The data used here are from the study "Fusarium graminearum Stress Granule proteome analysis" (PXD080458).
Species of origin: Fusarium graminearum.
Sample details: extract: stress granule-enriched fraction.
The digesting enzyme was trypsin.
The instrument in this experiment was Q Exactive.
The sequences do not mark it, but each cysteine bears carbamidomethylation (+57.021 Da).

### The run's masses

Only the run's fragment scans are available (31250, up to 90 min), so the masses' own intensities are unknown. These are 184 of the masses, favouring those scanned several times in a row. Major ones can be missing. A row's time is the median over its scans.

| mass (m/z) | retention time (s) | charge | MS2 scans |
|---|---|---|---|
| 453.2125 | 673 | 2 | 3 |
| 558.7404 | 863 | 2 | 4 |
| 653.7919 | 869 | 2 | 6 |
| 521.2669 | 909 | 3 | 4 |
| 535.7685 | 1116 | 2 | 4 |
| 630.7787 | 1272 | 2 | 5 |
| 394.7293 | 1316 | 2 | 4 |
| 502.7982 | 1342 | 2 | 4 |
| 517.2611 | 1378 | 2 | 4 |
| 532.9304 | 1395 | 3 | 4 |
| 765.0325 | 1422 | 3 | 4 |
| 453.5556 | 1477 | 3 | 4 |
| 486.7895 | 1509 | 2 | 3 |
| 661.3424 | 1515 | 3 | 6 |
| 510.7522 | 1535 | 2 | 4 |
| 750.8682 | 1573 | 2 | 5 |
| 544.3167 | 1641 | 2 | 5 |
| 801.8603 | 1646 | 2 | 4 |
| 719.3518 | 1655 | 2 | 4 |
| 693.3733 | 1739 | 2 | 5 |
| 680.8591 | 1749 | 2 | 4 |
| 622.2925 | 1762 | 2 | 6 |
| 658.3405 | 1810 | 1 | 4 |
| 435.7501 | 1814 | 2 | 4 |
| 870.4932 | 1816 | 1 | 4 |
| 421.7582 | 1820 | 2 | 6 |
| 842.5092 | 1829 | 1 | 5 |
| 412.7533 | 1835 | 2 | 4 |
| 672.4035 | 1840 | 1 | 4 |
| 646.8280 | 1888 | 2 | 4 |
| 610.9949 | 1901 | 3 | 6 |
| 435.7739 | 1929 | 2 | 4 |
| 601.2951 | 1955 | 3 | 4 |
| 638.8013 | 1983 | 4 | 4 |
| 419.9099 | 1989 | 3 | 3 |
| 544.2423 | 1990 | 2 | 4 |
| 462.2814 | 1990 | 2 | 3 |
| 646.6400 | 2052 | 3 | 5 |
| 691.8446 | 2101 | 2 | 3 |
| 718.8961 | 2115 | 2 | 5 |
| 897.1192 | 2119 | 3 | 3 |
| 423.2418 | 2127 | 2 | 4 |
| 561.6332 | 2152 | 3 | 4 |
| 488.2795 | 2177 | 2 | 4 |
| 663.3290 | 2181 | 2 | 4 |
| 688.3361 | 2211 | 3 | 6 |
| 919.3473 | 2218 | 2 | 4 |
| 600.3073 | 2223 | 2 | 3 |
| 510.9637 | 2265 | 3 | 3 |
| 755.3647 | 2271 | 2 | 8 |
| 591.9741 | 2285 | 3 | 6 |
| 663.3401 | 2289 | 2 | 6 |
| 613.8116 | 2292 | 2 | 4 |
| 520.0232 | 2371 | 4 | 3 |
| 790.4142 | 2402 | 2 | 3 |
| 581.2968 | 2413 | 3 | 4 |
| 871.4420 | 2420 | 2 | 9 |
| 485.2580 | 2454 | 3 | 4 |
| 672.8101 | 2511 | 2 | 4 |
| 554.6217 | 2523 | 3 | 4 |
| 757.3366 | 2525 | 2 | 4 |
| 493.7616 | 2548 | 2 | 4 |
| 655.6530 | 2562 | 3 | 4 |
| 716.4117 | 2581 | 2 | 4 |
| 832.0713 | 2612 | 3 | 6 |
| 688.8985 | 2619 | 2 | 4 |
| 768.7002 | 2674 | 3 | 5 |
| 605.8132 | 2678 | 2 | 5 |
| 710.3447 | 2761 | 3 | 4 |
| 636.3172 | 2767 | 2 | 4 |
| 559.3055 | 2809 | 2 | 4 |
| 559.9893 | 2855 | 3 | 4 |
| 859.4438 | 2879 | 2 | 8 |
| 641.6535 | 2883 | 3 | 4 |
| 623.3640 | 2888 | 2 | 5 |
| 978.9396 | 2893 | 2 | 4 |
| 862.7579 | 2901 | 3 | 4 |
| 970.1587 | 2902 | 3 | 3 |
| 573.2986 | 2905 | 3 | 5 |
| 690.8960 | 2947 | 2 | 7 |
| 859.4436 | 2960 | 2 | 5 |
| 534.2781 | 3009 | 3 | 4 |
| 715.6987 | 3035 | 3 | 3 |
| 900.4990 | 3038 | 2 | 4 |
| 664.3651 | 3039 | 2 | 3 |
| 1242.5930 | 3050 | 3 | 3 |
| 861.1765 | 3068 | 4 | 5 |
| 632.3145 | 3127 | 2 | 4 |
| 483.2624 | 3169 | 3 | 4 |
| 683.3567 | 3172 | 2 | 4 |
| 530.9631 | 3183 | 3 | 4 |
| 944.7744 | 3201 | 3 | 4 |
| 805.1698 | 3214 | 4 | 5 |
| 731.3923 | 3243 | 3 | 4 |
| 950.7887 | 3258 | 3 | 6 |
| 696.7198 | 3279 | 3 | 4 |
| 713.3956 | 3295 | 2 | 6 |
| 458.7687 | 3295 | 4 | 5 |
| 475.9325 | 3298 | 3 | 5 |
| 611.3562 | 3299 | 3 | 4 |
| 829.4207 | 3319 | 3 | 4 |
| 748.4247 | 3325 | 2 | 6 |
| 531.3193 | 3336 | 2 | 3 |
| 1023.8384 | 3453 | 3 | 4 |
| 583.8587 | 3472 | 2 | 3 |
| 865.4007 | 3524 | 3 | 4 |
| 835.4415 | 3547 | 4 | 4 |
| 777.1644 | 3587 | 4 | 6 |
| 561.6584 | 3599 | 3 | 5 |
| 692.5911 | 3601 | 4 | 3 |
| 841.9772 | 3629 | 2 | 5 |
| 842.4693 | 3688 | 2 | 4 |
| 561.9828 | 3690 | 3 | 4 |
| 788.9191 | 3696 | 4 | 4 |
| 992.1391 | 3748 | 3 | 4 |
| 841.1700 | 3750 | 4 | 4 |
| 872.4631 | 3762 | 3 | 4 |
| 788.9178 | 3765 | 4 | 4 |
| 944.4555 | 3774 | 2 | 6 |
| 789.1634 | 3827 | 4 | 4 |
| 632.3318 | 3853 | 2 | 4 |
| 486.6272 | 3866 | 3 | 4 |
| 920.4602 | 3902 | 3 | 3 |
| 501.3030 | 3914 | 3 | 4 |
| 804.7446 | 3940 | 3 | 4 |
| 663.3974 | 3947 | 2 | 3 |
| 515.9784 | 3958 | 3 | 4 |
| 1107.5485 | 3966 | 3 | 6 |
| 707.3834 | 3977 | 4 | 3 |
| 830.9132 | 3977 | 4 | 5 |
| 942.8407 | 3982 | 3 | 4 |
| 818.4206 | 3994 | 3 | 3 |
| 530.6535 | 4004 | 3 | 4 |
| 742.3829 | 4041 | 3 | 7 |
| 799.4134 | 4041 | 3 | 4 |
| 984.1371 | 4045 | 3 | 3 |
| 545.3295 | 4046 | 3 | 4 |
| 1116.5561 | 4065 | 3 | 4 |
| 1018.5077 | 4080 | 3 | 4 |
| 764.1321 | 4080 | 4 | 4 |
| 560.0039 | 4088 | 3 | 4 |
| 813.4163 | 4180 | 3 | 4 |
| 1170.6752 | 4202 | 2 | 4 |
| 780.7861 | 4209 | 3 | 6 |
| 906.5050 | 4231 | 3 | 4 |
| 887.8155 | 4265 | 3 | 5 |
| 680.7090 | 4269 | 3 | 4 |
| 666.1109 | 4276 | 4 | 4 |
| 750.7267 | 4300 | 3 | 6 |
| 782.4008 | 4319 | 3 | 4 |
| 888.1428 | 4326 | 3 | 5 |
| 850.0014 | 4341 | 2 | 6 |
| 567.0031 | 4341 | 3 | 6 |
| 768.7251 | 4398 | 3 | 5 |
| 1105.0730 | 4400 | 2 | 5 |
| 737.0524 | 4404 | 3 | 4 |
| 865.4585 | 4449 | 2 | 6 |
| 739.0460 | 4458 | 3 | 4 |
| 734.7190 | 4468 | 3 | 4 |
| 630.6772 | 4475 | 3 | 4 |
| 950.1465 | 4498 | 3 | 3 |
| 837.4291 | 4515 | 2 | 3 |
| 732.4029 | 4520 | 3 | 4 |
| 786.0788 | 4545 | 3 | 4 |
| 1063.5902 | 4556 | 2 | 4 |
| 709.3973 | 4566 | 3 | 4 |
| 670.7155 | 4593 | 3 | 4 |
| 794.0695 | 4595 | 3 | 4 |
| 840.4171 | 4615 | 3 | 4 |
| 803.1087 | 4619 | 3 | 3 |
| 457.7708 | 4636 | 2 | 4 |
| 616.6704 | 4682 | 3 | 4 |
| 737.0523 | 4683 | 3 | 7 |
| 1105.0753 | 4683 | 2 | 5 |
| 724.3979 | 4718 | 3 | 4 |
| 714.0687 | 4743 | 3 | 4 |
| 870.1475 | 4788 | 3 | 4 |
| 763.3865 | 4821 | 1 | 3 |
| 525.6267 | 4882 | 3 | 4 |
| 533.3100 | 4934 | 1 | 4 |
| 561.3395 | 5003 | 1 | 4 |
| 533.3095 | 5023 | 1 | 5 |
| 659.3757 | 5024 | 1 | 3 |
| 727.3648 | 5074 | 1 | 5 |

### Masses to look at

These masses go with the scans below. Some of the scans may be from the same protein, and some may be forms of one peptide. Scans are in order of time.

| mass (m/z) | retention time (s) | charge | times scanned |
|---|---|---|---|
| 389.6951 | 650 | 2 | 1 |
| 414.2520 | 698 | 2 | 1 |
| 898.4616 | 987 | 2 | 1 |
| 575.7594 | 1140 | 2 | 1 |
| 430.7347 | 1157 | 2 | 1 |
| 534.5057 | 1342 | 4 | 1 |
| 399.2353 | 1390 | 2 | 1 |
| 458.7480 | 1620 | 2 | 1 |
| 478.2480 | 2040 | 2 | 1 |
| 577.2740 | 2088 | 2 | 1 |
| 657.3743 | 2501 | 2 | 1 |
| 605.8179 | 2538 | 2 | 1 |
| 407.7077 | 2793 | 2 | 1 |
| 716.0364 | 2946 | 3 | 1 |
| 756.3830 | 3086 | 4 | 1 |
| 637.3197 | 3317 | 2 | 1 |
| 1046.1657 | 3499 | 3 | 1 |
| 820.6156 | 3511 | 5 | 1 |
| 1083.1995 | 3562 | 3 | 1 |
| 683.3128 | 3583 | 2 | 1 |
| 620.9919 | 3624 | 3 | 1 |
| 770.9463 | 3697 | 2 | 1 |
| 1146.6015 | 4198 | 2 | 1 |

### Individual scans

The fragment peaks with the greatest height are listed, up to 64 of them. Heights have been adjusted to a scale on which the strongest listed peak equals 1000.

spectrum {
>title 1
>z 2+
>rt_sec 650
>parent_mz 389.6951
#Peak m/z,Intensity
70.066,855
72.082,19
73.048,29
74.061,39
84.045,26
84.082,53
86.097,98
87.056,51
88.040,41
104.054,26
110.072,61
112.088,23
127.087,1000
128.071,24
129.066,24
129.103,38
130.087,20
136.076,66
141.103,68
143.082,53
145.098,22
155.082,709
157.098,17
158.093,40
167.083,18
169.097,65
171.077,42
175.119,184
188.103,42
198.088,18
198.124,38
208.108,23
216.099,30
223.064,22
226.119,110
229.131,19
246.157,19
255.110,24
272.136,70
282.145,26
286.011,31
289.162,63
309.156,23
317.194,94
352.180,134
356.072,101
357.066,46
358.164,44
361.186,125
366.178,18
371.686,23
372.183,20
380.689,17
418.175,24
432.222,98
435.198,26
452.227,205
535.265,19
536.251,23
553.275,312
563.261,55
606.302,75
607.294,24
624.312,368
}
Peaks accounted for: imm. P (70.066), imm. T (74.061), imm. N (87.056), imm. R-NH3 (112.088), a2 (127.087), imm. Y (136.076), internal PA-CO (141.103), b2 (155.082), y1-NH3 (158.093), internal PA (169.097), y1 (175.119), a3 (198.124), b3-H2O (208.108), b3 (226.119), y2-NH3 (272.136), y2 (289.162), b4-H2O (309.156), y6-H2O++ (352.180), y6++ (361.186), precursor-H2O++ (380.689), y3-NH3 (435.198), y3 (452.227), y4-H2O (535.265), y4-NH3 (536.251), y4 (553.275), y5-H2O (606.302), y5 (624.312)
Top hit: GPATYNR, probability 99%
From: NADP-dependent oxidoreductase domain-containing protein (FUG_LOCUS144991, A0A2H3GDA2, Gibberella zeae)

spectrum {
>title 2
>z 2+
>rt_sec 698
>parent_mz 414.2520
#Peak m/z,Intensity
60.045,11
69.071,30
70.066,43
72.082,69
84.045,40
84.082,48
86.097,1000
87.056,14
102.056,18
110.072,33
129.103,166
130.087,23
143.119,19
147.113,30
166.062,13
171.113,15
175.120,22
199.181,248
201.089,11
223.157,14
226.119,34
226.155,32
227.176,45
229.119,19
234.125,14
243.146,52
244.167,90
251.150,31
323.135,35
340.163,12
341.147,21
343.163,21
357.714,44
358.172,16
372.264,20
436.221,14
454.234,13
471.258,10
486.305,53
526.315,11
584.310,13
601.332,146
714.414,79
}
Peaks accounted for: imm. P (70.066), imm. K-NH3 (84.082), imm. L/I (86.097), imm. N (87.056), y1-H2O (129.103), y1-NH3 (130.087), y1 (147.113), a2 (199.181), y2-H2O (226.155), b2 (227.176), internal LD (229.119), internal NK (243.146), y2 (244.167), internal LDN (343.163), y6++ (357.714), internal DNK (358.172), y3 (372.264), internal LDNK (471.258), y4 (486.305), y5-NH3 (584.310), y5 (601.332), y6 (714.414)
Top hit: ILDNKPK, probability 99%
From: NADP-dependent oxidoreductase domain-containing protein (FUG_LOCUS144991, A0A2H3GDA2, Gibberella zeae)

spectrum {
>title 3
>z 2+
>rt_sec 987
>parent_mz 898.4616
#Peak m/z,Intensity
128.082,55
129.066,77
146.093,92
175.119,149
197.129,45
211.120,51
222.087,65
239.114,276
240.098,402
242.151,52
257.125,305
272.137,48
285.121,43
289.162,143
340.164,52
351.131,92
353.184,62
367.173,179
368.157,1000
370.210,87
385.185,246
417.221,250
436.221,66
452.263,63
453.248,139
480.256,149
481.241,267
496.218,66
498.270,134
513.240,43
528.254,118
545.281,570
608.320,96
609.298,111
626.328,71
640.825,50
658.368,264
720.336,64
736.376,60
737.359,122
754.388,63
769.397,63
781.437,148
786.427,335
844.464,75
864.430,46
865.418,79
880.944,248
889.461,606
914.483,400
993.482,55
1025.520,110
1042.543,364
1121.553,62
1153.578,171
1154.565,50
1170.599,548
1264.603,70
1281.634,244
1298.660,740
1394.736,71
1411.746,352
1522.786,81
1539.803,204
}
Peaks accounted for: y1 (175.119), b2-H2O (239.114), b2-NH3 (240.098), internal QI (242.151), b2 (257.125), y2-NH3 (272.137), y2 (289.162), b3-H2O (367.173), b3-NH3 (368.157), internal QQI (370.210), b3 (385.185), y3 (417.221), b4-H2O (480.256), b4-NH3 (481.241), b4 (498.270), internal QQQQ (513.240), y4-NH3 (528.254), y4 (545.281), b5-H2O (608.320), b5-NH3 (609.298), b5 (626.328), y5 (658.368), b6-H2O (736.376), b6-NH3 (737.359), b6 (754.388), y6-NH3 (769.397), y6 (786.427), b7-H2O (864.430), b7-NH3 (865.418), precursor-H2O++ (889.461), y7 (914.483), b8-NH3 (993.482), y8-NH3 (1025.520), y8 (1042.543), y9-NH3 (1153.578), y9 (1170.599), y10-NH3 (1281.634), y10 (1298.660), y11 (1411.746), y12-NH3 (1522.786), y12 (1539.803)
Top hit: QQQIQQQQQIQQNR, probability 99%
From: BHLH domain-containing protein (FUG_LOCUS750, A0A4E9DK74, Gibberella zeae)

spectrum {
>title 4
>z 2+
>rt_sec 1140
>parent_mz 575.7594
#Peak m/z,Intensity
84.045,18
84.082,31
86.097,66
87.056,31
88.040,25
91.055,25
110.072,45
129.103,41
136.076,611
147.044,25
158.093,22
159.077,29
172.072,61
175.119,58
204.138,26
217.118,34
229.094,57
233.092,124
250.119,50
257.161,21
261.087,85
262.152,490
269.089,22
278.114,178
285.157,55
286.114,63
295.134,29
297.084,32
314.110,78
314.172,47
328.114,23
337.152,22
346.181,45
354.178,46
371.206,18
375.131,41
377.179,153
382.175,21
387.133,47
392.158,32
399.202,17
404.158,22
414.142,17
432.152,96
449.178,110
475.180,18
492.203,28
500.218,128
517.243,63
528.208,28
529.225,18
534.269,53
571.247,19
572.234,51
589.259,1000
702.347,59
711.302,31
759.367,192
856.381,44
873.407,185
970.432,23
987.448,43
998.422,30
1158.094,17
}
Peaks accounted for: imm. L/I (86.097), imm. N (87.056), imm. D (88.040), imm. Y (136.076), y1-NH3 (158.093), internal NG (172.072), y1 (175.119), internal NN (229.094), a2 (250.119), b2-NH3 (261.087), y2 (262.152), b2 (278.114), internal NGI (285.157), internal NNG (286.114), y5++ (295.134), internal PDD (328.114), b3-NH3 (375.131), y3 (377.179), b3 (392.158), internal NNGI (399.202), b4-NH3 (432.152), b4 (449.178), y4-NH3 (475.180), y4 (492.203), y5-H2O (571.247), y5-NH3 (572.234), y5 (589.259), y6 (702.347), y7 (759.367), y8-NH3 (856.381), y8 (873.407), y9-NH3 (970.432), y9 (987.448)
Top hit: YNNGIPDDSR, probability 99%
From: NADP-dependent oxidoreductase domain-containing protein (FUG_LOCUS144991, A0A2H3GDA2, Gibberella zeae)

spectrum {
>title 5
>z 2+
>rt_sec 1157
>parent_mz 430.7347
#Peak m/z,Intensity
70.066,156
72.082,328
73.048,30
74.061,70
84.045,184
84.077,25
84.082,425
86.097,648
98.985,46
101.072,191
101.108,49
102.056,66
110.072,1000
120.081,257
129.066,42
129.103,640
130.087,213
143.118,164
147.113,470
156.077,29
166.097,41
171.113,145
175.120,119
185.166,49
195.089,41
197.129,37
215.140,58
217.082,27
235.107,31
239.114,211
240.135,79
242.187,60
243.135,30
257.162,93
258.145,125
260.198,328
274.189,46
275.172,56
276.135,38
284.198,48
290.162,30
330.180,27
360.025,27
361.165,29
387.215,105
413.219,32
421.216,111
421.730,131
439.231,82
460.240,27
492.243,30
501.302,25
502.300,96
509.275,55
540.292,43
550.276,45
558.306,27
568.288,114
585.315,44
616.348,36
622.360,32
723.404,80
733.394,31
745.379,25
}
Peaks accounted for: imm. T (74.061), imm. Q-NH3 (84.045), imm. K-NH3 (84.082), imm. L/I (86.097), imm. Q (101.072), imm. K (101.108), imm. H (110.072), imm. F (120.081), y1-H2O (129.103), y1-NH3 (130.087), y1 (147.113), internal TL-H2O (197.129), internal TL (215.140), internal SF (235.107), b2 (239.114), y2-H2O (257.162), y2-NH3 (258.145), y2 (275.172), internal FQ (276.135), b4-H2O (421.216), precursor-H2O++ (421.730), b4 (439.231), y4-NH3 (492.243), y4 (509.275), b5-H2O (568.288), y5 (622.360), y6 (723.404)
Top hit: HTLSFQK, probability 99%
From: Succinate dehydrogenase [ubiquinone] flavoprotein subunit, mitochondrial (FUG_LOCUS421404, A0A4U9F4S2, Gibberella zeae)

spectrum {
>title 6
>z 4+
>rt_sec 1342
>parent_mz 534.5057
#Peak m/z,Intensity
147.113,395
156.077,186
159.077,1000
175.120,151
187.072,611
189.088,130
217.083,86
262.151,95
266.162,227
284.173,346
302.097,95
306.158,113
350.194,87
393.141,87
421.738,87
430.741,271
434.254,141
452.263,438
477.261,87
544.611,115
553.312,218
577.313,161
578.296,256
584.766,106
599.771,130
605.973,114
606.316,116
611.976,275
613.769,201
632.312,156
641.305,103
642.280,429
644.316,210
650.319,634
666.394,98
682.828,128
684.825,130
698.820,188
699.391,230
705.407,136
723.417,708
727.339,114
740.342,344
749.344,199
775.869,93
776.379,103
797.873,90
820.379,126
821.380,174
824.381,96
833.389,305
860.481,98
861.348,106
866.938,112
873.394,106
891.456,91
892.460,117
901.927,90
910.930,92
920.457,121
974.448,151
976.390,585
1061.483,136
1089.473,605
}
Peaks accounted for: y1 (147.113), a2 (159.077), b2 (187.072), internal DT-CO (189.088), internal DT (217.083), y2-H2O (266.162), y2 (284.173), b3 (302.097), internal PAH (306.158), y8-H2O++ (421.738), y8++ (430.741), y4-H2O (434.254), y4 (452.263), y14+++ (544.611), y5 (553.312), y15+++ (578.296), y16+++ (611.976), y17+++ (650.319), y6 (666.394), y7-H2O (705.407), y7 (723.417), y8 (860.481), y15++ (866.938)
Top hit: GEDTTEDREELHGLTPAHK, probability 99%
From: BHLH domain-containing protein (FUG_LOCUS750, A0A4E9DK74, Gibberella zeae)

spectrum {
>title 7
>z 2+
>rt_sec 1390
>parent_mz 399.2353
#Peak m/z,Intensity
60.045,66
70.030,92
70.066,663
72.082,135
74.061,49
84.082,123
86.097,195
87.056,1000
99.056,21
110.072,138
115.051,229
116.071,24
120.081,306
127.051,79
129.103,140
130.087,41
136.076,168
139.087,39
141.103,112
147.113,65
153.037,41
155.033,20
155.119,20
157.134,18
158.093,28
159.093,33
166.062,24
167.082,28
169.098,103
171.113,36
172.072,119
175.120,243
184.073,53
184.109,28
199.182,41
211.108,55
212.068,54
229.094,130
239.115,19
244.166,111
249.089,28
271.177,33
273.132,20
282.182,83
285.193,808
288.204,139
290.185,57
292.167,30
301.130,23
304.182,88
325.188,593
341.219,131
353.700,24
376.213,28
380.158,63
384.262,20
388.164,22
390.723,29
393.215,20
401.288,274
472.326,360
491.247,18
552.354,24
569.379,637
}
Peaks accounted for: imm. P (70.066), imm. L/I (86.097), a2 (87.056), b2 (115.051), internal PA-CO (141.103), y1-NH3 (158.093), internal PA (169.098), internal GN (172.072), y1 (175.120), b3-NH3 (212.068), b3 (229.094), y2-NH3 (271.177), internal PAL (282.182), y5++ (285.193), y2 (288.204), b5-NH3 (380.158), y3-NH3 (384.262), precursor-NH3++ (390.723), y3 (401.288), y4 (472.326), y5-NH3 (552.354), y5 (569.379)
Top hit: GGNPALIR, probability 99%
From: BHLH domain-containing protein (FUG_LOCUS750, A0A4E9DK74, Gibberella zeae)

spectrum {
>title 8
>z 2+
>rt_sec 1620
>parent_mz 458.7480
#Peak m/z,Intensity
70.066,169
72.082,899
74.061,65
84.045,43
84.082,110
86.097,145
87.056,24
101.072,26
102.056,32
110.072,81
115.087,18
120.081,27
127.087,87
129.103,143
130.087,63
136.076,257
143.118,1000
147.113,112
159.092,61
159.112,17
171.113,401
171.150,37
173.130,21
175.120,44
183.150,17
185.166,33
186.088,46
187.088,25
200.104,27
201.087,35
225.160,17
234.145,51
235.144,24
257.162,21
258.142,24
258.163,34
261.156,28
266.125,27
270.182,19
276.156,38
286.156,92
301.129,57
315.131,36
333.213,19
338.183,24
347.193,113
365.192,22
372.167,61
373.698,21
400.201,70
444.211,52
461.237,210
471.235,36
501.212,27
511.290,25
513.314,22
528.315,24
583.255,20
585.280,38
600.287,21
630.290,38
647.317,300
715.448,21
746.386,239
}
Peaks accounted for: imm. V (72.082), imm. E-H2O (84.045), imm. K-NH3 (84.082), imm. N (87.056), imm. E (102.056), y1-H2O (129.103), y1-NH3 (130.087), a2 (143.118), y1 (147.113), imm. W (159.092), b2 (171.113), internal NA (186.088), internal AE (201.087), internal VW-CO (258.163), b3 (270.182), y2 (276.156), internal VW (286.156), internal WN (301.129), internal NAE (315.131), y3 (347.193), internal WNA (372.167), y6++ (373.698), internal VWN (400.201), y4-NH3 (444.211), y4 (461.237), internal VWNA (471.235), internal WNAE (501.212), y5-NH3 (630.290), y5 (647.317), y6 (746.386)
Top hit: AVVWNAEK, probability 99%
From: D-arabinono-1,4-lactone oxidase (FUG_LOCUS55292, A0A2H3FKY1, Gibberella zeae)

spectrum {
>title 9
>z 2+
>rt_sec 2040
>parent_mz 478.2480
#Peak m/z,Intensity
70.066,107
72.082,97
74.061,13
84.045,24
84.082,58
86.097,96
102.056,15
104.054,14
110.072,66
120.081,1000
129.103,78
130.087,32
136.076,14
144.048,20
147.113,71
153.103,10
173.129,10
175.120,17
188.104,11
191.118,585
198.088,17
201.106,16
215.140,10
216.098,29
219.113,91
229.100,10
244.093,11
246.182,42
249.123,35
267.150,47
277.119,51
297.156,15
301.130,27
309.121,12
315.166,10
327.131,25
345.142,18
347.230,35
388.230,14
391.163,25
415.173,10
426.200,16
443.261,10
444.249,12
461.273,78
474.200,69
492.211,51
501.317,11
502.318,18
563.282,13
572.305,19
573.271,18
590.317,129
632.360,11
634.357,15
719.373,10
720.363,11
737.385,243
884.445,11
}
Peaks accounted for: imm. V (72.082), imm. T (74.061), imm. E-H2O (84.045), imm. K-NH3 (84.082), imm. E (102.056), imm. F (120.081), y1-H2O (129.103), y1-NH3 (130.087), y1 (147.113), internal NT-CO (188.104), a2 (191.118), internal NT-H2O (198.088), b2-H2O (201.106), internal NT (216.098), b2 (219.113), internal EN (244.093), y2 (246.182), internal FE-CO (249.123), internal FE (277.119), internal NTV-H2O (297.156), internal NTV (315.166), internal ENT-H2O (327.131), internal ENT (345.142), y3 (347.230), internal FEN (391.163), y4-H2O (443.261), y4-NH3 (444.249), y4 (461.273), internal FENT (492.211), y5-H2O (572.305), y5 (590.317), y6-H2O (719.373), y6-NH3 (720.363), y6 (737.385)
Top hit: AFFENTVK, probability 99%
From: NADP-dependent oxidoreductase domain-containing protein (FUG_LOCUS144991, A0A2H3GDA2, Gibberella zeae)

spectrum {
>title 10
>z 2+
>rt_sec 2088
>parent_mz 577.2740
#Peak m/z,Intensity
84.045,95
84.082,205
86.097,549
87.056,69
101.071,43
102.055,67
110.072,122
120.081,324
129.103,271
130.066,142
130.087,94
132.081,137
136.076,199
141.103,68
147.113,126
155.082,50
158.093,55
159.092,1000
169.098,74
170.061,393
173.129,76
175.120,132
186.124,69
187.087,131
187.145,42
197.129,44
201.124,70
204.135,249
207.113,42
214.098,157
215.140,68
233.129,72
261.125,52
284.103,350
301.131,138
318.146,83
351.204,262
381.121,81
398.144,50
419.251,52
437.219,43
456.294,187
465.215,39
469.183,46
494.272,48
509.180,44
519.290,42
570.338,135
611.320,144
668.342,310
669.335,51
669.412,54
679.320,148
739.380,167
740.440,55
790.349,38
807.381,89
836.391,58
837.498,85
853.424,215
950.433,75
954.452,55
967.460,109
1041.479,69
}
Peaks accounted for: imm. K-NH3 (84.082), imm. N (87.056), imm. F (120.081), y1-H2O (129.103), y1-NH3 (130.087), imm. Y (136.076), y1 (147.113), internal GP (155.082), imm. W (159.092), y2-H2O (186.124), y2 (204.135), internal PY-CO (233.129), internal PY (261.125), b2-NH3 (284.103), b2 (301.131), internal GPY (318.146), y3 (351.204), b3-NH3 (398.144), internal GPYF (465.215), b4-NH3 (469.183), y5 (611.320), y6 (668.342), y7 (739.380), y8-NH3 (836.391), y8 (853.424), y9 (967.460)
Top hit: WNNAGPYFGK, probability 99%
From: BHLH domain-containing protein (FUG_LOCUS750, A0A4E9DK74, Gibberella zeae)

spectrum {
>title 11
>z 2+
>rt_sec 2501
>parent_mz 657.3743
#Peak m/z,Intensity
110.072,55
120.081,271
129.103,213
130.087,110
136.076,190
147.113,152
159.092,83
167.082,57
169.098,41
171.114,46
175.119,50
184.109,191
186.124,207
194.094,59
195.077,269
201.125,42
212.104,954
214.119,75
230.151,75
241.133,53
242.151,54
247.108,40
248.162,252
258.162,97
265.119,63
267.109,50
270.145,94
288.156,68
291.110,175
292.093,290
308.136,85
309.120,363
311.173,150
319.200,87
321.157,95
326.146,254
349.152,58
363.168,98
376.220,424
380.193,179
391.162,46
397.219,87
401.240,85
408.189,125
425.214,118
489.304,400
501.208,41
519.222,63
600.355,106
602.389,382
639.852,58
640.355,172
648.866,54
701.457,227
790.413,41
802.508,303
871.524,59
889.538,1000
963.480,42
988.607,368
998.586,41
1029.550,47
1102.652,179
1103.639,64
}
Peaks accounted for: y1-H2O (129.103), y1-NH3 (130.087), y1 (147.113), internal LG (171.114), a2 (184.109), internal NV-CO (186.124), b2-H2O (194.094), b2-NH3 (195.077), internal TV (201.125), b2 (212.104), internal NV (214.119), y2-H2O (230.151), internal LGA (242.151), y2 (248.162), internal VST-H2O (270.145), internal VST (288.156), b3-H2O (308.136), b3-NH3 (309.120), internal PNV (311.173), y3 (319.200), b3 (326.146), y4 (376.220), a4 (397.219), internal STVI (401.240), b4-NH3 (408.189), b4 (425.214), y5 (489.304), y12++ (600.355), y6 (602.389), precursor-NH3++ (648.866), y7 (701.457), y8 (802.508), y9-H2O (871.524), y9 (889.538), y10 (988.607), y11 (1102.652)
Top hit: NPNVSTVILGATK, probability 99%
From: NADP-dependent oxidoreductase domain-containing protein (FUG_LOCUS144991, A0A2H3GDA2, Gibberella zeae)

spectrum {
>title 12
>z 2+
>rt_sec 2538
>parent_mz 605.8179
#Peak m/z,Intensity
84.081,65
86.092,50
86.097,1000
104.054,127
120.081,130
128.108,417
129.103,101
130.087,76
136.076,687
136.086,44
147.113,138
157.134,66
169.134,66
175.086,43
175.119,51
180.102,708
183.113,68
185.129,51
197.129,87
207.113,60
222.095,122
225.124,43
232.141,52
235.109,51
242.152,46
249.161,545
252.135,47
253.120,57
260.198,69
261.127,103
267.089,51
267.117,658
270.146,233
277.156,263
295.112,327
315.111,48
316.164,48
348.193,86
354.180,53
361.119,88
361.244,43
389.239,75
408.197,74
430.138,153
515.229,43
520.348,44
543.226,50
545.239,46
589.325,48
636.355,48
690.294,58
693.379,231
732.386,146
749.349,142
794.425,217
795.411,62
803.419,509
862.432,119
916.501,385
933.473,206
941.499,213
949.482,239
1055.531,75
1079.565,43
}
Peaks accounted for: imm. K-NH3 (84.081), imm. L/I (86.097), y1-H2O (129.103), y1-NH3 (130.087), imm. Y (136.076), y1 (147.113), a2 (249.161), b2 (277.156), b3 (348.193), internal CAE (361.119), y3 (389.239), y5 (589.325), y6 (749.349), y7 (862.432), y8 (933.473)
Top hit: LYALCAELEK at M+1, probability 75%; or other, probability 25%
From: D-arabinono-1,4-lactone oxidase (FUG_LOCUS55292, A0A2H3FKY1, Gibberella zeae), if the peptide is right

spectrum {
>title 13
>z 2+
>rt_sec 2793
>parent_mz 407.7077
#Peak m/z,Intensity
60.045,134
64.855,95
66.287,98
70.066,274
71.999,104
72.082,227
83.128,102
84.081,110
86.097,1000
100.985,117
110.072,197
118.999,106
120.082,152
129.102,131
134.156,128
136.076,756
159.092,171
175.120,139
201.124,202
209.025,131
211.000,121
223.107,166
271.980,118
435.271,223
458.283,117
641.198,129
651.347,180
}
Peaks accounted for: no assignments
Top hit: no confident match

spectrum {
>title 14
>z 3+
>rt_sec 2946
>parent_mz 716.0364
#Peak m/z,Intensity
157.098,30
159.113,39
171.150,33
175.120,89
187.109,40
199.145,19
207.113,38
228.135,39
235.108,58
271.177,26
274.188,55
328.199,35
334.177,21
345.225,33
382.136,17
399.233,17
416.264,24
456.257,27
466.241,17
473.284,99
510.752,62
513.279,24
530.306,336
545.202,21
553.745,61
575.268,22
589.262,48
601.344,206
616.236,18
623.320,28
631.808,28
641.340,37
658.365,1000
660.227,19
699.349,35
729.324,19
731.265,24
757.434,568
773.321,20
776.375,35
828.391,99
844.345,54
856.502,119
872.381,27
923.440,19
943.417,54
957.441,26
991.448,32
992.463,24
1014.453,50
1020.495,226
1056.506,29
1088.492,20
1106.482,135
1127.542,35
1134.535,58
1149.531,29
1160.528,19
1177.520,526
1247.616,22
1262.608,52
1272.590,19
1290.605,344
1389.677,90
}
Peaks accounted for: internal VG (157.098), internal VV-CO (171.150), y1 (175.120), internal VV (199.145), a2 (207.113), internal VGA (228.135), b2 (235.108), y2-NH3 (271.177), y3-NH3 (328.199), b3 (334.177), y3 (345.225), internal DHE (382.136), y4-NH3 (399.233), y4 (416.264), y5-NH3 (456.257), y5 (473.284), y6-NH3 (513.279), y6 (530.306), internal DHEY (545.202), b9++ (553.745), b10++ (589.262), y7 (601.344), y8-NH3 (641.340), y8 (658.365), b6 (699.349), y9 (757.434), b7 (828.391), y10 (856.502), b8 (991.448), b9 (1106.482), a10 (1149.531), b10 (1177.520), a11 (1262.608), b11-H2O (1272.590), b11 (1290.605), b12 (1389.677)
Top hit: YAVIDHEYDALVVGAGGAGLR, probability 99%
From: Succinate dehydrogenase [ubiquinone] flavoprotein subunit, mitochondrial (FUG_LOCUS421404, A0A4U9F4S2, Gibberella zeae)

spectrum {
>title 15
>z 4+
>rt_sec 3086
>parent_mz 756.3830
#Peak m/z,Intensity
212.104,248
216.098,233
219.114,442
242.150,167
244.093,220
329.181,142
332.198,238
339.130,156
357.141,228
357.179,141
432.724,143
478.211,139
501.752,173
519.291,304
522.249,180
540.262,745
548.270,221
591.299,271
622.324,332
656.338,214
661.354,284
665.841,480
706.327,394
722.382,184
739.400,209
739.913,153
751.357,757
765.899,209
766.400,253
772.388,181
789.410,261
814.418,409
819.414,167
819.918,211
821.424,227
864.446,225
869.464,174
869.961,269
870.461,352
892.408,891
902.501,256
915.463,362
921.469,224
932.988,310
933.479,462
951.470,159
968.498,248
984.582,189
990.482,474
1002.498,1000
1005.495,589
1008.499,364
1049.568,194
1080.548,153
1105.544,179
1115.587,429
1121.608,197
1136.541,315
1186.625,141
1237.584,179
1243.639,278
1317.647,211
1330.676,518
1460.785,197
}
Peaks accounted for: internal PN (212.104), internal QS (216.098), internal GAI (242.150), internal NE (244.093), internal QSI (329.181), internal INE (357.179), b8++ (432.724), y10++ (501.752), y5 (519.291), b5-H2O (522.249), b5 (540.262), y13++ (622.324), y14++ (665.841), y15++ (722.382), b7 (751.357), y16++ (765.899), y16++ M+1 (766.400), y8 (814.418), b8 (864.446), y9 (915.463), b9 (921.469), y19++ (951.470), b10-H2O (990.482), y10 (1002.498), b10 (1008.499), y11 (1115.587), y12 (1186.625), y13 (1243.639), y14 (1330.676)
Top hit: HGLTMPNLGSINEQSISGAISTGTHGSSLR, probability 99%
From: D-arabinono-1,4-lactone oxidase (FUG_LOCUS55292, A0A2H3FKY1, Gibberella zeae)

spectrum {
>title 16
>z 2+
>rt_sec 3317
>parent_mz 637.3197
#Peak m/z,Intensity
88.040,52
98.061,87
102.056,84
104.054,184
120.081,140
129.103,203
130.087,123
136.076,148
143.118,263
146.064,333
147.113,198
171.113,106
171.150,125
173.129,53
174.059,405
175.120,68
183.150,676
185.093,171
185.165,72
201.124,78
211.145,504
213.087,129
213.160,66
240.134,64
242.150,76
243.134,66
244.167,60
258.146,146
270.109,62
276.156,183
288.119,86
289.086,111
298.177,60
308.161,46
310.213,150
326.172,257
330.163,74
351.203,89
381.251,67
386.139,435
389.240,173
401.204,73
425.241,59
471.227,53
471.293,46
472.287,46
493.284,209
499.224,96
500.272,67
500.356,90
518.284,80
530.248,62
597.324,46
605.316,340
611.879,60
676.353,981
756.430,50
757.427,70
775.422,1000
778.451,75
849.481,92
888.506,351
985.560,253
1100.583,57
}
Peaks accounted for: imm. D (88.040), imm. E (102.056), imm. M (104.054), y1-H2O (129.103), y1-NH3 (130.087), internal VA-CO (143.118), a1 (146.064), y1 (147.113), internal VA (171.113), b1 (174.059), internal PL-CO (183.150), internal DP-CO (185.093), internal LV-CO (185.165), internal PL (211.145), internal DP (213.087), internal LV (213.160), internal EL (243.134), y2-H2O (258.146), internal ASE-H2O (270.109), y2 (276.156), internal ASE (288.119), b2 (289.086), internal PLV (310.213), internal DPL (326.172), y6-NH3++ (330.163), internal PLVA (381.251), b3 (386.139), y3 (389.240), internal ASEL (401.204), internal DPLV (425.241), a4 (471.227), y9++ (493.284), b4 (499.224), y4-H2O (500.272), y4 (518.284), internal PLVASE (597.324), y5 (605.316), y6 (676.353), y7 (775.422), y8 (888.506), y9 (985.560), y10 (1100.583)
Top hit: (ac)-MDPLVASELEK, probability 99%
From: D-arabinono-1,4-lactone oxidase (FUG_LOCUS55292, A0A2H3FKY1, Gibberella zeae)

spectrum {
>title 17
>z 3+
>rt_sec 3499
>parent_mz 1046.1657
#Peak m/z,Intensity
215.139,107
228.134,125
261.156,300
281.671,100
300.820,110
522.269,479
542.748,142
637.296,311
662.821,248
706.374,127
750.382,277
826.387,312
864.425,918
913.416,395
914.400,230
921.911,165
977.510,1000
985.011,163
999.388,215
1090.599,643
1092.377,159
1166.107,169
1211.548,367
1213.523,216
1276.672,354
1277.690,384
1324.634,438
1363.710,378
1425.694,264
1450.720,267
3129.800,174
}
Peaks accounted for: internal IT (215.139), internal NI (228.134), y2 (261.156), y4 (522.269), y5 (637.296), b13++ (662.821), y6 (750.382), b8 (826.387), y7 (864.425), b9 (913.416), b18-H2O++ (921.911), y8 (977.510), y9 (1090.599), b12 (1211.548), y10 (1276.672), b13 (1324.634), y11 (1363.710), b14 (1425.694), y12 (1450.720)
Top hit: LVTTGCGHSPSNITCTSSWLINLDNFNK, probability 99%
From: D-arabinono-1,4-lactone oxidase (FUG_LOCUS55292, A0A2H3FKY1, Gibberella zeae)

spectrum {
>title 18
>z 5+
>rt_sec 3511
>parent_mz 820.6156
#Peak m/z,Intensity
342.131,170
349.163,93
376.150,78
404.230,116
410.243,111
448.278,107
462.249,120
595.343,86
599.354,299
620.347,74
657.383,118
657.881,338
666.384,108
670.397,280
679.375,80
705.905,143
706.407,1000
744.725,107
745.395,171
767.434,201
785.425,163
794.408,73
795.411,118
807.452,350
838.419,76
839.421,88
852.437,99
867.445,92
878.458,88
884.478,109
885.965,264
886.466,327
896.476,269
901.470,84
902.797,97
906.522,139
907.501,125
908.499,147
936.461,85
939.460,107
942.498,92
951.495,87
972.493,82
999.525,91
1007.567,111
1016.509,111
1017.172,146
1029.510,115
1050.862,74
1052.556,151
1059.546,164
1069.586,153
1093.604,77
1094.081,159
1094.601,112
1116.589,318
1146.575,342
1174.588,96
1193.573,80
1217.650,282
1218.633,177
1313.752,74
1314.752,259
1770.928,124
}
Peaks accounted for: internal PED (342.131), internal PHN (349.163), internal PDY (376.150), y7++ (404.230), internal PHNI (462.249), y5 (599.354), y11++ (620.347), y6 (670.397), y20+++ (744.725), y7 (807.452), b7 (838.419), y16++ (885.965), y16++ M+1 (886.466), y24+++ (902.797), y8 (906.522), y17++ (942.498), b8 (951.495), y18++ (999.525), y27+++ (1016.509), b9 (1052.556), y19-NH3++ (1059.546), y9 (1069.586), y20++ (1116.589), y16 (1770.928)
Top hit: LSSWINHLTPEDPDYVPHNIPFSAEGLYVHAPVEVR, probability 90%
From: D-arabinono-1,4-lactone oxidase (FUG_LOCUS55292, A0A2H3FKY1, Gibberella zeae)
Likely also present: VEFPVNVVNNEASYETAFSITK (3+, m/z 820.08): y4 (448.278), y5 (595.343), y6 (666.384), y7 (767.434), b7 (785.425), y8 (896.476), y10 (1146.575)

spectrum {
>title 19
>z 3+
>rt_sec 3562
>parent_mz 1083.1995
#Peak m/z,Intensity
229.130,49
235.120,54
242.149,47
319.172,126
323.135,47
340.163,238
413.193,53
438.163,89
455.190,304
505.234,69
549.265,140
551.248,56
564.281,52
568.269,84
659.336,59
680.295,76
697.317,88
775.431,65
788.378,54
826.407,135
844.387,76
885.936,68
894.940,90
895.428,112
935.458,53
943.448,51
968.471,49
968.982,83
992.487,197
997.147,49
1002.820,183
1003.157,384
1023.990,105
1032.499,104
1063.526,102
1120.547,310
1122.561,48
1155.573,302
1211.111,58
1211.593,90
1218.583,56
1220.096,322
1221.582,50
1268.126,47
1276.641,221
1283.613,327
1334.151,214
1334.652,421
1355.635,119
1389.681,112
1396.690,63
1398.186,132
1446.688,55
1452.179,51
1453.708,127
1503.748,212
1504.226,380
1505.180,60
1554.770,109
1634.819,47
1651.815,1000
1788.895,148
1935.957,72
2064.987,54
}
Peaks accounted for: internal HP (235.120), b3 (242.149), y3 (319.172), internal PNQ (340.163), internal QFH (413.193), internal PNQD (455.190), internal DLEF (505.234), y5 (549.265), b6-NH3 (564.281), internal PNQDLE (697.317), y7 (775.431), y16++ (826.407), y17-H2O++ (885.936), y17++ (894.940), y8 (935.458), y18++ (968.471), y9 (992.487), y27+++ (1002.820), y27+++ M+1 (1003.157), y19-NH3++ (1023.990), y19++ (1032.499), y10 (1063.526), y11 (1120.547), y21++ (1155.573), y22-NH3++ (1211.593), y22++ (1220.096), y23-NH3++ (1268.126), y23++ (1276.641), y12 (1283.613), y24++ (1334.151), y24++ M+1 (1334.652), y25-NH3++ (1389.681), y13 (1396.690), y25++ (1398.186), y26-NH3++ (1446.688), y14 (1453.708), y27++ (1503.748), y15 (1554.770), y16 (1651.815), y17 (1788.895), y18 (1935.957)
Top hit: AGLPNQDLEFVQFHPTGIYGAGCLITEGSR, probability 99%
From: Succinate dehydrogenase [ubiquinone] flavoprotein subunit, mitochondrial (FUG_LOCUS421404, A0A4U9F4S2, Gibberella zeae)

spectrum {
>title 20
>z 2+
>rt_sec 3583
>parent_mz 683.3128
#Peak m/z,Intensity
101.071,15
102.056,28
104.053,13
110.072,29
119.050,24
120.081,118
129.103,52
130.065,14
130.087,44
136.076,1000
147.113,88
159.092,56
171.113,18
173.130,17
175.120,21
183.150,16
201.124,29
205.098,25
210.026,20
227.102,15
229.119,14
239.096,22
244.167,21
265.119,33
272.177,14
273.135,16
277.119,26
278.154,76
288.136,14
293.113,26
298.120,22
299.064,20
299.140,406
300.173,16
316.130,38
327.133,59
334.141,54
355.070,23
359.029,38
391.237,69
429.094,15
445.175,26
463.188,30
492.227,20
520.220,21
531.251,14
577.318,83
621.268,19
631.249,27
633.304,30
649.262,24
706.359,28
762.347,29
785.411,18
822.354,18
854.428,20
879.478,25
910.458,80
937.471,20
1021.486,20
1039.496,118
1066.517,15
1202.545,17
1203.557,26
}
Peaks accounted for: imm. E (102.056), imm. M (104.053), imm. F (120.081), y1-H2O (129.103), y1-NH3 (130.087), imm. Y (136.076), y1 (147.113), imm. W (159.092), internal GF (205.098), internal YE-CO (265.119), internal WL-CO (272.177), internal FE (277.119), y2 (278.154), internal EW-CO (288.136), internal YE (293.113), internal EW-H2O (298.120), a2 (299.140), internal WL (300.173), internal EW (316.130), b2 (327.133), internal EGF (334.141), y3 (391.237), internal GFEW (520.220), y4 (577.318), y5 (706.359), y7 (910.458), y8-H2O (1021.486), y8 (1039.496), y9 (1202.545), y9 M+1 (1203.557)
Top hit: YYEGFEWLMK, probability 99%
From: D-arabinono-1,4-lactone oxidase (FUG_LOCUS55292, A0A2H3FKY1, Gibberella zeae)

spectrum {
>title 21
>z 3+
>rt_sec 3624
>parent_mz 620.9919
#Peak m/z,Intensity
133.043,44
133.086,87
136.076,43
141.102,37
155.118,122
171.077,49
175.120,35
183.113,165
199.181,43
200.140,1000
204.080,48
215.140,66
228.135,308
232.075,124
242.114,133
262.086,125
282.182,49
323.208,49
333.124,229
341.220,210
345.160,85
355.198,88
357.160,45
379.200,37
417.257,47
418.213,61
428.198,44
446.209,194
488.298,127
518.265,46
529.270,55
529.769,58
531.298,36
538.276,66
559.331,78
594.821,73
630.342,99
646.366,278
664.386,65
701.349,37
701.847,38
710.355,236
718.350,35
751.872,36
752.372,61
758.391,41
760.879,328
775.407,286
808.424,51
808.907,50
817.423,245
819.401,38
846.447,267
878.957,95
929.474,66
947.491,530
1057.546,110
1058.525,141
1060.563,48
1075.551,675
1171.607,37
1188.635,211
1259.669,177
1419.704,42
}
Peaks accounted for: imm. C(cam) (133.043), a2 (200.140), internal CA-CO (204.080), internal LT (215.140), b2 (228.135), internal CA (232.075), internal TC (262.086), b3-H2O (323.208), internal TCA (333.124), b3 (341.220), internal CAI (345.160), y7-H2O++ (379.200), y3 (417.257), internal LTCA (446.209), y4 (488.298), y10-H2O++ (529.270), y10-NH3++ (529.769), y10++ (538.276), y5 (559.331), y11++ (594.821), y12++ (630.342), y6 (646.366), y13-H2O++ (701.349), y13-NH3++ (701.847), y13++ (710.355), y14-H2O++ (751.872), y14-NH3++ (752.372), y14++ (760.879), y7 (775.407), y15-H2O++ (808.424), y15-NH3++ (808.907), y15++ (817.423), y8 (846.447), y9-H2O (929.474), y9 (947.491), y10-H2O (1057.546), y10-NH3 (1058.525), y10 (1075.551), y11-NH3 (1171.607), y11 (1188.635), y12 (1259.669), y13 (1419.704)
Top hit: NLLTCAIQTAESAANRK, probability 99%
From: Succinate dehydrogenase [ubiquinone] flavoprotein subunit, mitochondrial (FUG_LOCUS421404, A0A4U9F4S2, Gibberella zeae)

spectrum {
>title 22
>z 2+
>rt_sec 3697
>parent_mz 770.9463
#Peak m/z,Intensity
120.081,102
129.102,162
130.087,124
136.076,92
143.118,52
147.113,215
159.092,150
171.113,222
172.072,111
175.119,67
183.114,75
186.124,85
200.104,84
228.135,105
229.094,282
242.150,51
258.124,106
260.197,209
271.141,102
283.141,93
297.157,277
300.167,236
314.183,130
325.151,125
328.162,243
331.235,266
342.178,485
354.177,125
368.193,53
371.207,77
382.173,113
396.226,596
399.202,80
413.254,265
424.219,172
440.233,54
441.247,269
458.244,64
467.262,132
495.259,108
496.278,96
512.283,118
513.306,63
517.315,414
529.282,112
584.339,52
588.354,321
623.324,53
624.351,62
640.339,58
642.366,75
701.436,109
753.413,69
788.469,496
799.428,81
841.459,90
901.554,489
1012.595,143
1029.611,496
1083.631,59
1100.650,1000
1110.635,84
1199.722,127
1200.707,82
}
Peaks accounted for: y1-H2O (129.102), y1-NH3 (130.087), a2 (143.118), y1 (147.113), imm. W (159.092), b2 (171.113), internal GN (172.072), internal AQ (200.104), b3 (228.135), internal GGN (229.094), internal QL (242.150), internal AW (258.124), y2 (260.197), internal GNV (271.141), a4 (314.183), b4-NH3 (325.151), internal GGNV (328.162), y3 (331.235), b4 (342.178), internal LAW (371.207), a5 (413.254), b5-NH3 (424.219), b5 (441.247), internal SLAW (458.244), b6-NH3 (495.259), b6 (512.283), y4 (517.315), y5 (588.354), b7 (640.339), y6 (701.436), y7 (788.469), y8 (901.554), y9-NH3 (1012.595), y9 (1029.611), y10-NH3 (1083.631), y10 (1100.650), y11 (1199.722)
Top hit: LGGNVAQLSLAWALK, probability 99%
From: NADP-dependent oxidoreductase domain-containing protein (FUG_LOCUS144991, A0A2H3GDA2, Gibberella zeae)

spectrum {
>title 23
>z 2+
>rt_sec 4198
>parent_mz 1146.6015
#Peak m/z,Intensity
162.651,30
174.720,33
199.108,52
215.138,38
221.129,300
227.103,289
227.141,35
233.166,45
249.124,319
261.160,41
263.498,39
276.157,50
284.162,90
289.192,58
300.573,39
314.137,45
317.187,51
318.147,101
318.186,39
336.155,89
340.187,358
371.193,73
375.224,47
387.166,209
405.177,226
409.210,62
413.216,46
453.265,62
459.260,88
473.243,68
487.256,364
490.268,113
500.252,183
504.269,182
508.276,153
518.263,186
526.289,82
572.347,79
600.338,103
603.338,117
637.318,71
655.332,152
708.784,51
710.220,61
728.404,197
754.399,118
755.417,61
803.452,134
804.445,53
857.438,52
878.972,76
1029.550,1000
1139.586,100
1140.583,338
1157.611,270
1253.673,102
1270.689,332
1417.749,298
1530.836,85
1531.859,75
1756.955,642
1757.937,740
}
Peaks accounted for: internal PE-CO (199.108), a2 (221.129), internal PE (227.103), internal LF-CO (233.166), b2 (249.124), internal LF (261.160), y2 (276.157), internal PES (314.137), b3-H2O (318.147), b3 (336.155), internal LPE (340.187), y3 (375.224), b4-H2O (405.177), internal PELF (487.256), y4 (504.269), b5-H2O (518.263), internal PESLV (526.289), internal PELFI (600.338), y5 (603.338), internal PESLVE (655.332), internal PELFIQ (728.404), y7 (803.452), b8-H2O (857.438), y15++ (878.972), y9 (1029.550), y10-H2O (1139.586), y10-NH3 (1140.583), y10 (1157.611), y11-NH3 (1253.673), y11 (1270.689), y12 (1417.749), y13 (1530.836), y15 (1756.955)
Top hit: TFSSLPELFIQPESLVEVEK, probability 99%
From: D-arabinono-1,4-lactone oxidase (FUG_LOCUS55292, A0A2H3FKY1, Gibberella zeae)

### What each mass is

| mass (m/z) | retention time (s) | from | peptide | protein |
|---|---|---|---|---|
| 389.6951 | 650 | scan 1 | GPATYNR | NADP-dependent oxidoreductase domain-containing protein (A0A2H3GDA2) |
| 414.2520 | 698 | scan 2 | ILDNKPK | NADP-dependent oxidoreductase domain-containing protein (A0A2H3GDA2) |
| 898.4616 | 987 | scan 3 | QQQIQQQQQIQQNR | BHLH domain-containing protein (A0A4E9DK74) |
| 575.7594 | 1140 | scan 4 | YNNGIPDDSR | NADP-dependent oxidoreductase domain-containing protein (A0A2H3GDA2) |
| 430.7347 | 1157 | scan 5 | HTLSFQK | Succinate dehydrogenase [ubiquinone] flavoprotein subunit, mitochondrial (A0A4U9F4S2) |
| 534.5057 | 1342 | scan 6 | GEDTTEDREELHGLTPAHK | BHLH domain-containing protein (A0A4E9DK74) |
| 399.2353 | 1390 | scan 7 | GGNPALIR | BHLH domain-containing protein (A0A4E9DK74) |
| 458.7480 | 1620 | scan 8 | AVVWNAEK | D-arabinono-1,4-lactone oxidase (A0A2H3FKY1) |
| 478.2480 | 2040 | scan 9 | AFFENTVK | NADP-dependent oxidoreductase domain-containing protein (A0A2H3GDA2) |
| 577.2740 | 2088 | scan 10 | WNNAGPYFGK | BHLH domain-containing protein (A0A4E9DK74) |
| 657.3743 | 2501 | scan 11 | NPNVSTVILGATK | NADP-dependent oxidoreductase domain-containing protein (A0A2H3GDA2) |
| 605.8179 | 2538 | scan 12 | LYALCAELEK at M+1 (uncertain) | D-arabinono-1,4-lactone oxidase (A0A2H3FKY1), if the peptide is right |
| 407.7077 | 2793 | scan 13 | unknown | - |
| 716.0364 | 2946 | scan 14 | YAVIDHEYDALVVGAGGAGLR | Succinate dehydrogenase [ubiquinone] flavoprotein subunit, mitochondrial (A0A4U9F4S2) |
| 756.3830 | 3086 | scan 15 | HGLTMPNLGSINEQSISGAISTGTHGSSLR | D-arabinono-1,4-lactone oxidase (A0A2H3FKY1) |
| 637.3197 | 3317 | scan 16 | (ac)-MDPLVASELEK | D-arabinono-1,4-lactone oxidase (A0A2H3FKY1) |
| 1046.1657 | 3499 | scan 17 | LVTTGCGHSPSNITCTSSWLINLDNFNK | D-arabinono-1,4-lactone oxidase (A0A2H3FKY1) |
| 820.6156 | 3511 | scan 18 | LSSWINHLTPEDPDYVPHNIPFSAEGLYVHAPVEVR | D-arabinono-1,4-lactone oxidase (A0A2H3FKY1) |
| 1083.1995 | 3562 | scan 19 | AGLPNQDLEFVQFHPTGIYGAGCLITEGSR | Succinate dehydrogenase [ubiquinone] flavoprotein subunit, mitochondrial (A0A4U9F4S2) |
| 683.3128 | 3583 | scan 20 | YYEGFEWLMK | D-arabinono-1,4-lactone oxidase (A0A2H3FKY1) |
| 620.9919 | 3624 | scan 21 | NLLTCAIQTAESAANRK | Succinate dehydrogenase [ubiquinone] flavoprotein subunit, mitochondrial (A0A4U9F4S2) |
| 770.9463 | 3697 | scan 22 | LGGNVAQLSLAWALK | NADP-dependent oxidoreductase domain-containing protein (A0A2H3GDA2) |
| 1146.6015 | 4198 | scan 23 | TFSSLPELFIQPESLVEVEK | D-arabinono-1,4-lactone oxidase (A0A2H3FKY1) |

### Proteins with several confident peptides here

- Scans 1, 2, 4, 9, 11 and 22: 6 peptides of NADP-dependent oxidoreductase domain-containing protein (FUG_LOCUS144991, A0A2H3GDA2, Gibberella zeae). These scans cover residues 233-242, 248-255, 279-306 and 334-347 of its 355 residues.
- Scans 3, 6, 7 and 10: 4 peptides of BHLH domain-containing protein (FUG_LOCUS750, A0A4E9DK74, Gibberella zeae). These scans cover residues 264-282 and 400-431 of its 988 residues.
- Scans 5, 14, 19 and 21: 4 peptides of Succinate dehydrogenase [ubiquinone] flavoprotein subunit, mitochondrial (FUG_LOCUS421404, A0A4U9F4S2, Gibberella zeae). These scans cover residues 57-77, 285-314, 573-589 and 611-617 of its 650 residues.
- Scans 8, 15, 16, 17, 18, 20 and 23: 7 peptides of D-arabinono-1,4-lactone oxidase (FUG_LOCUS55292, A0A2H3FKY1, Gibberella zeae). These scans cover residues 1-11, 32-51, 63-90, 119-148, 244-251, 344-379 and 423-432 of its 514 residues. Scan 12 may belong here too.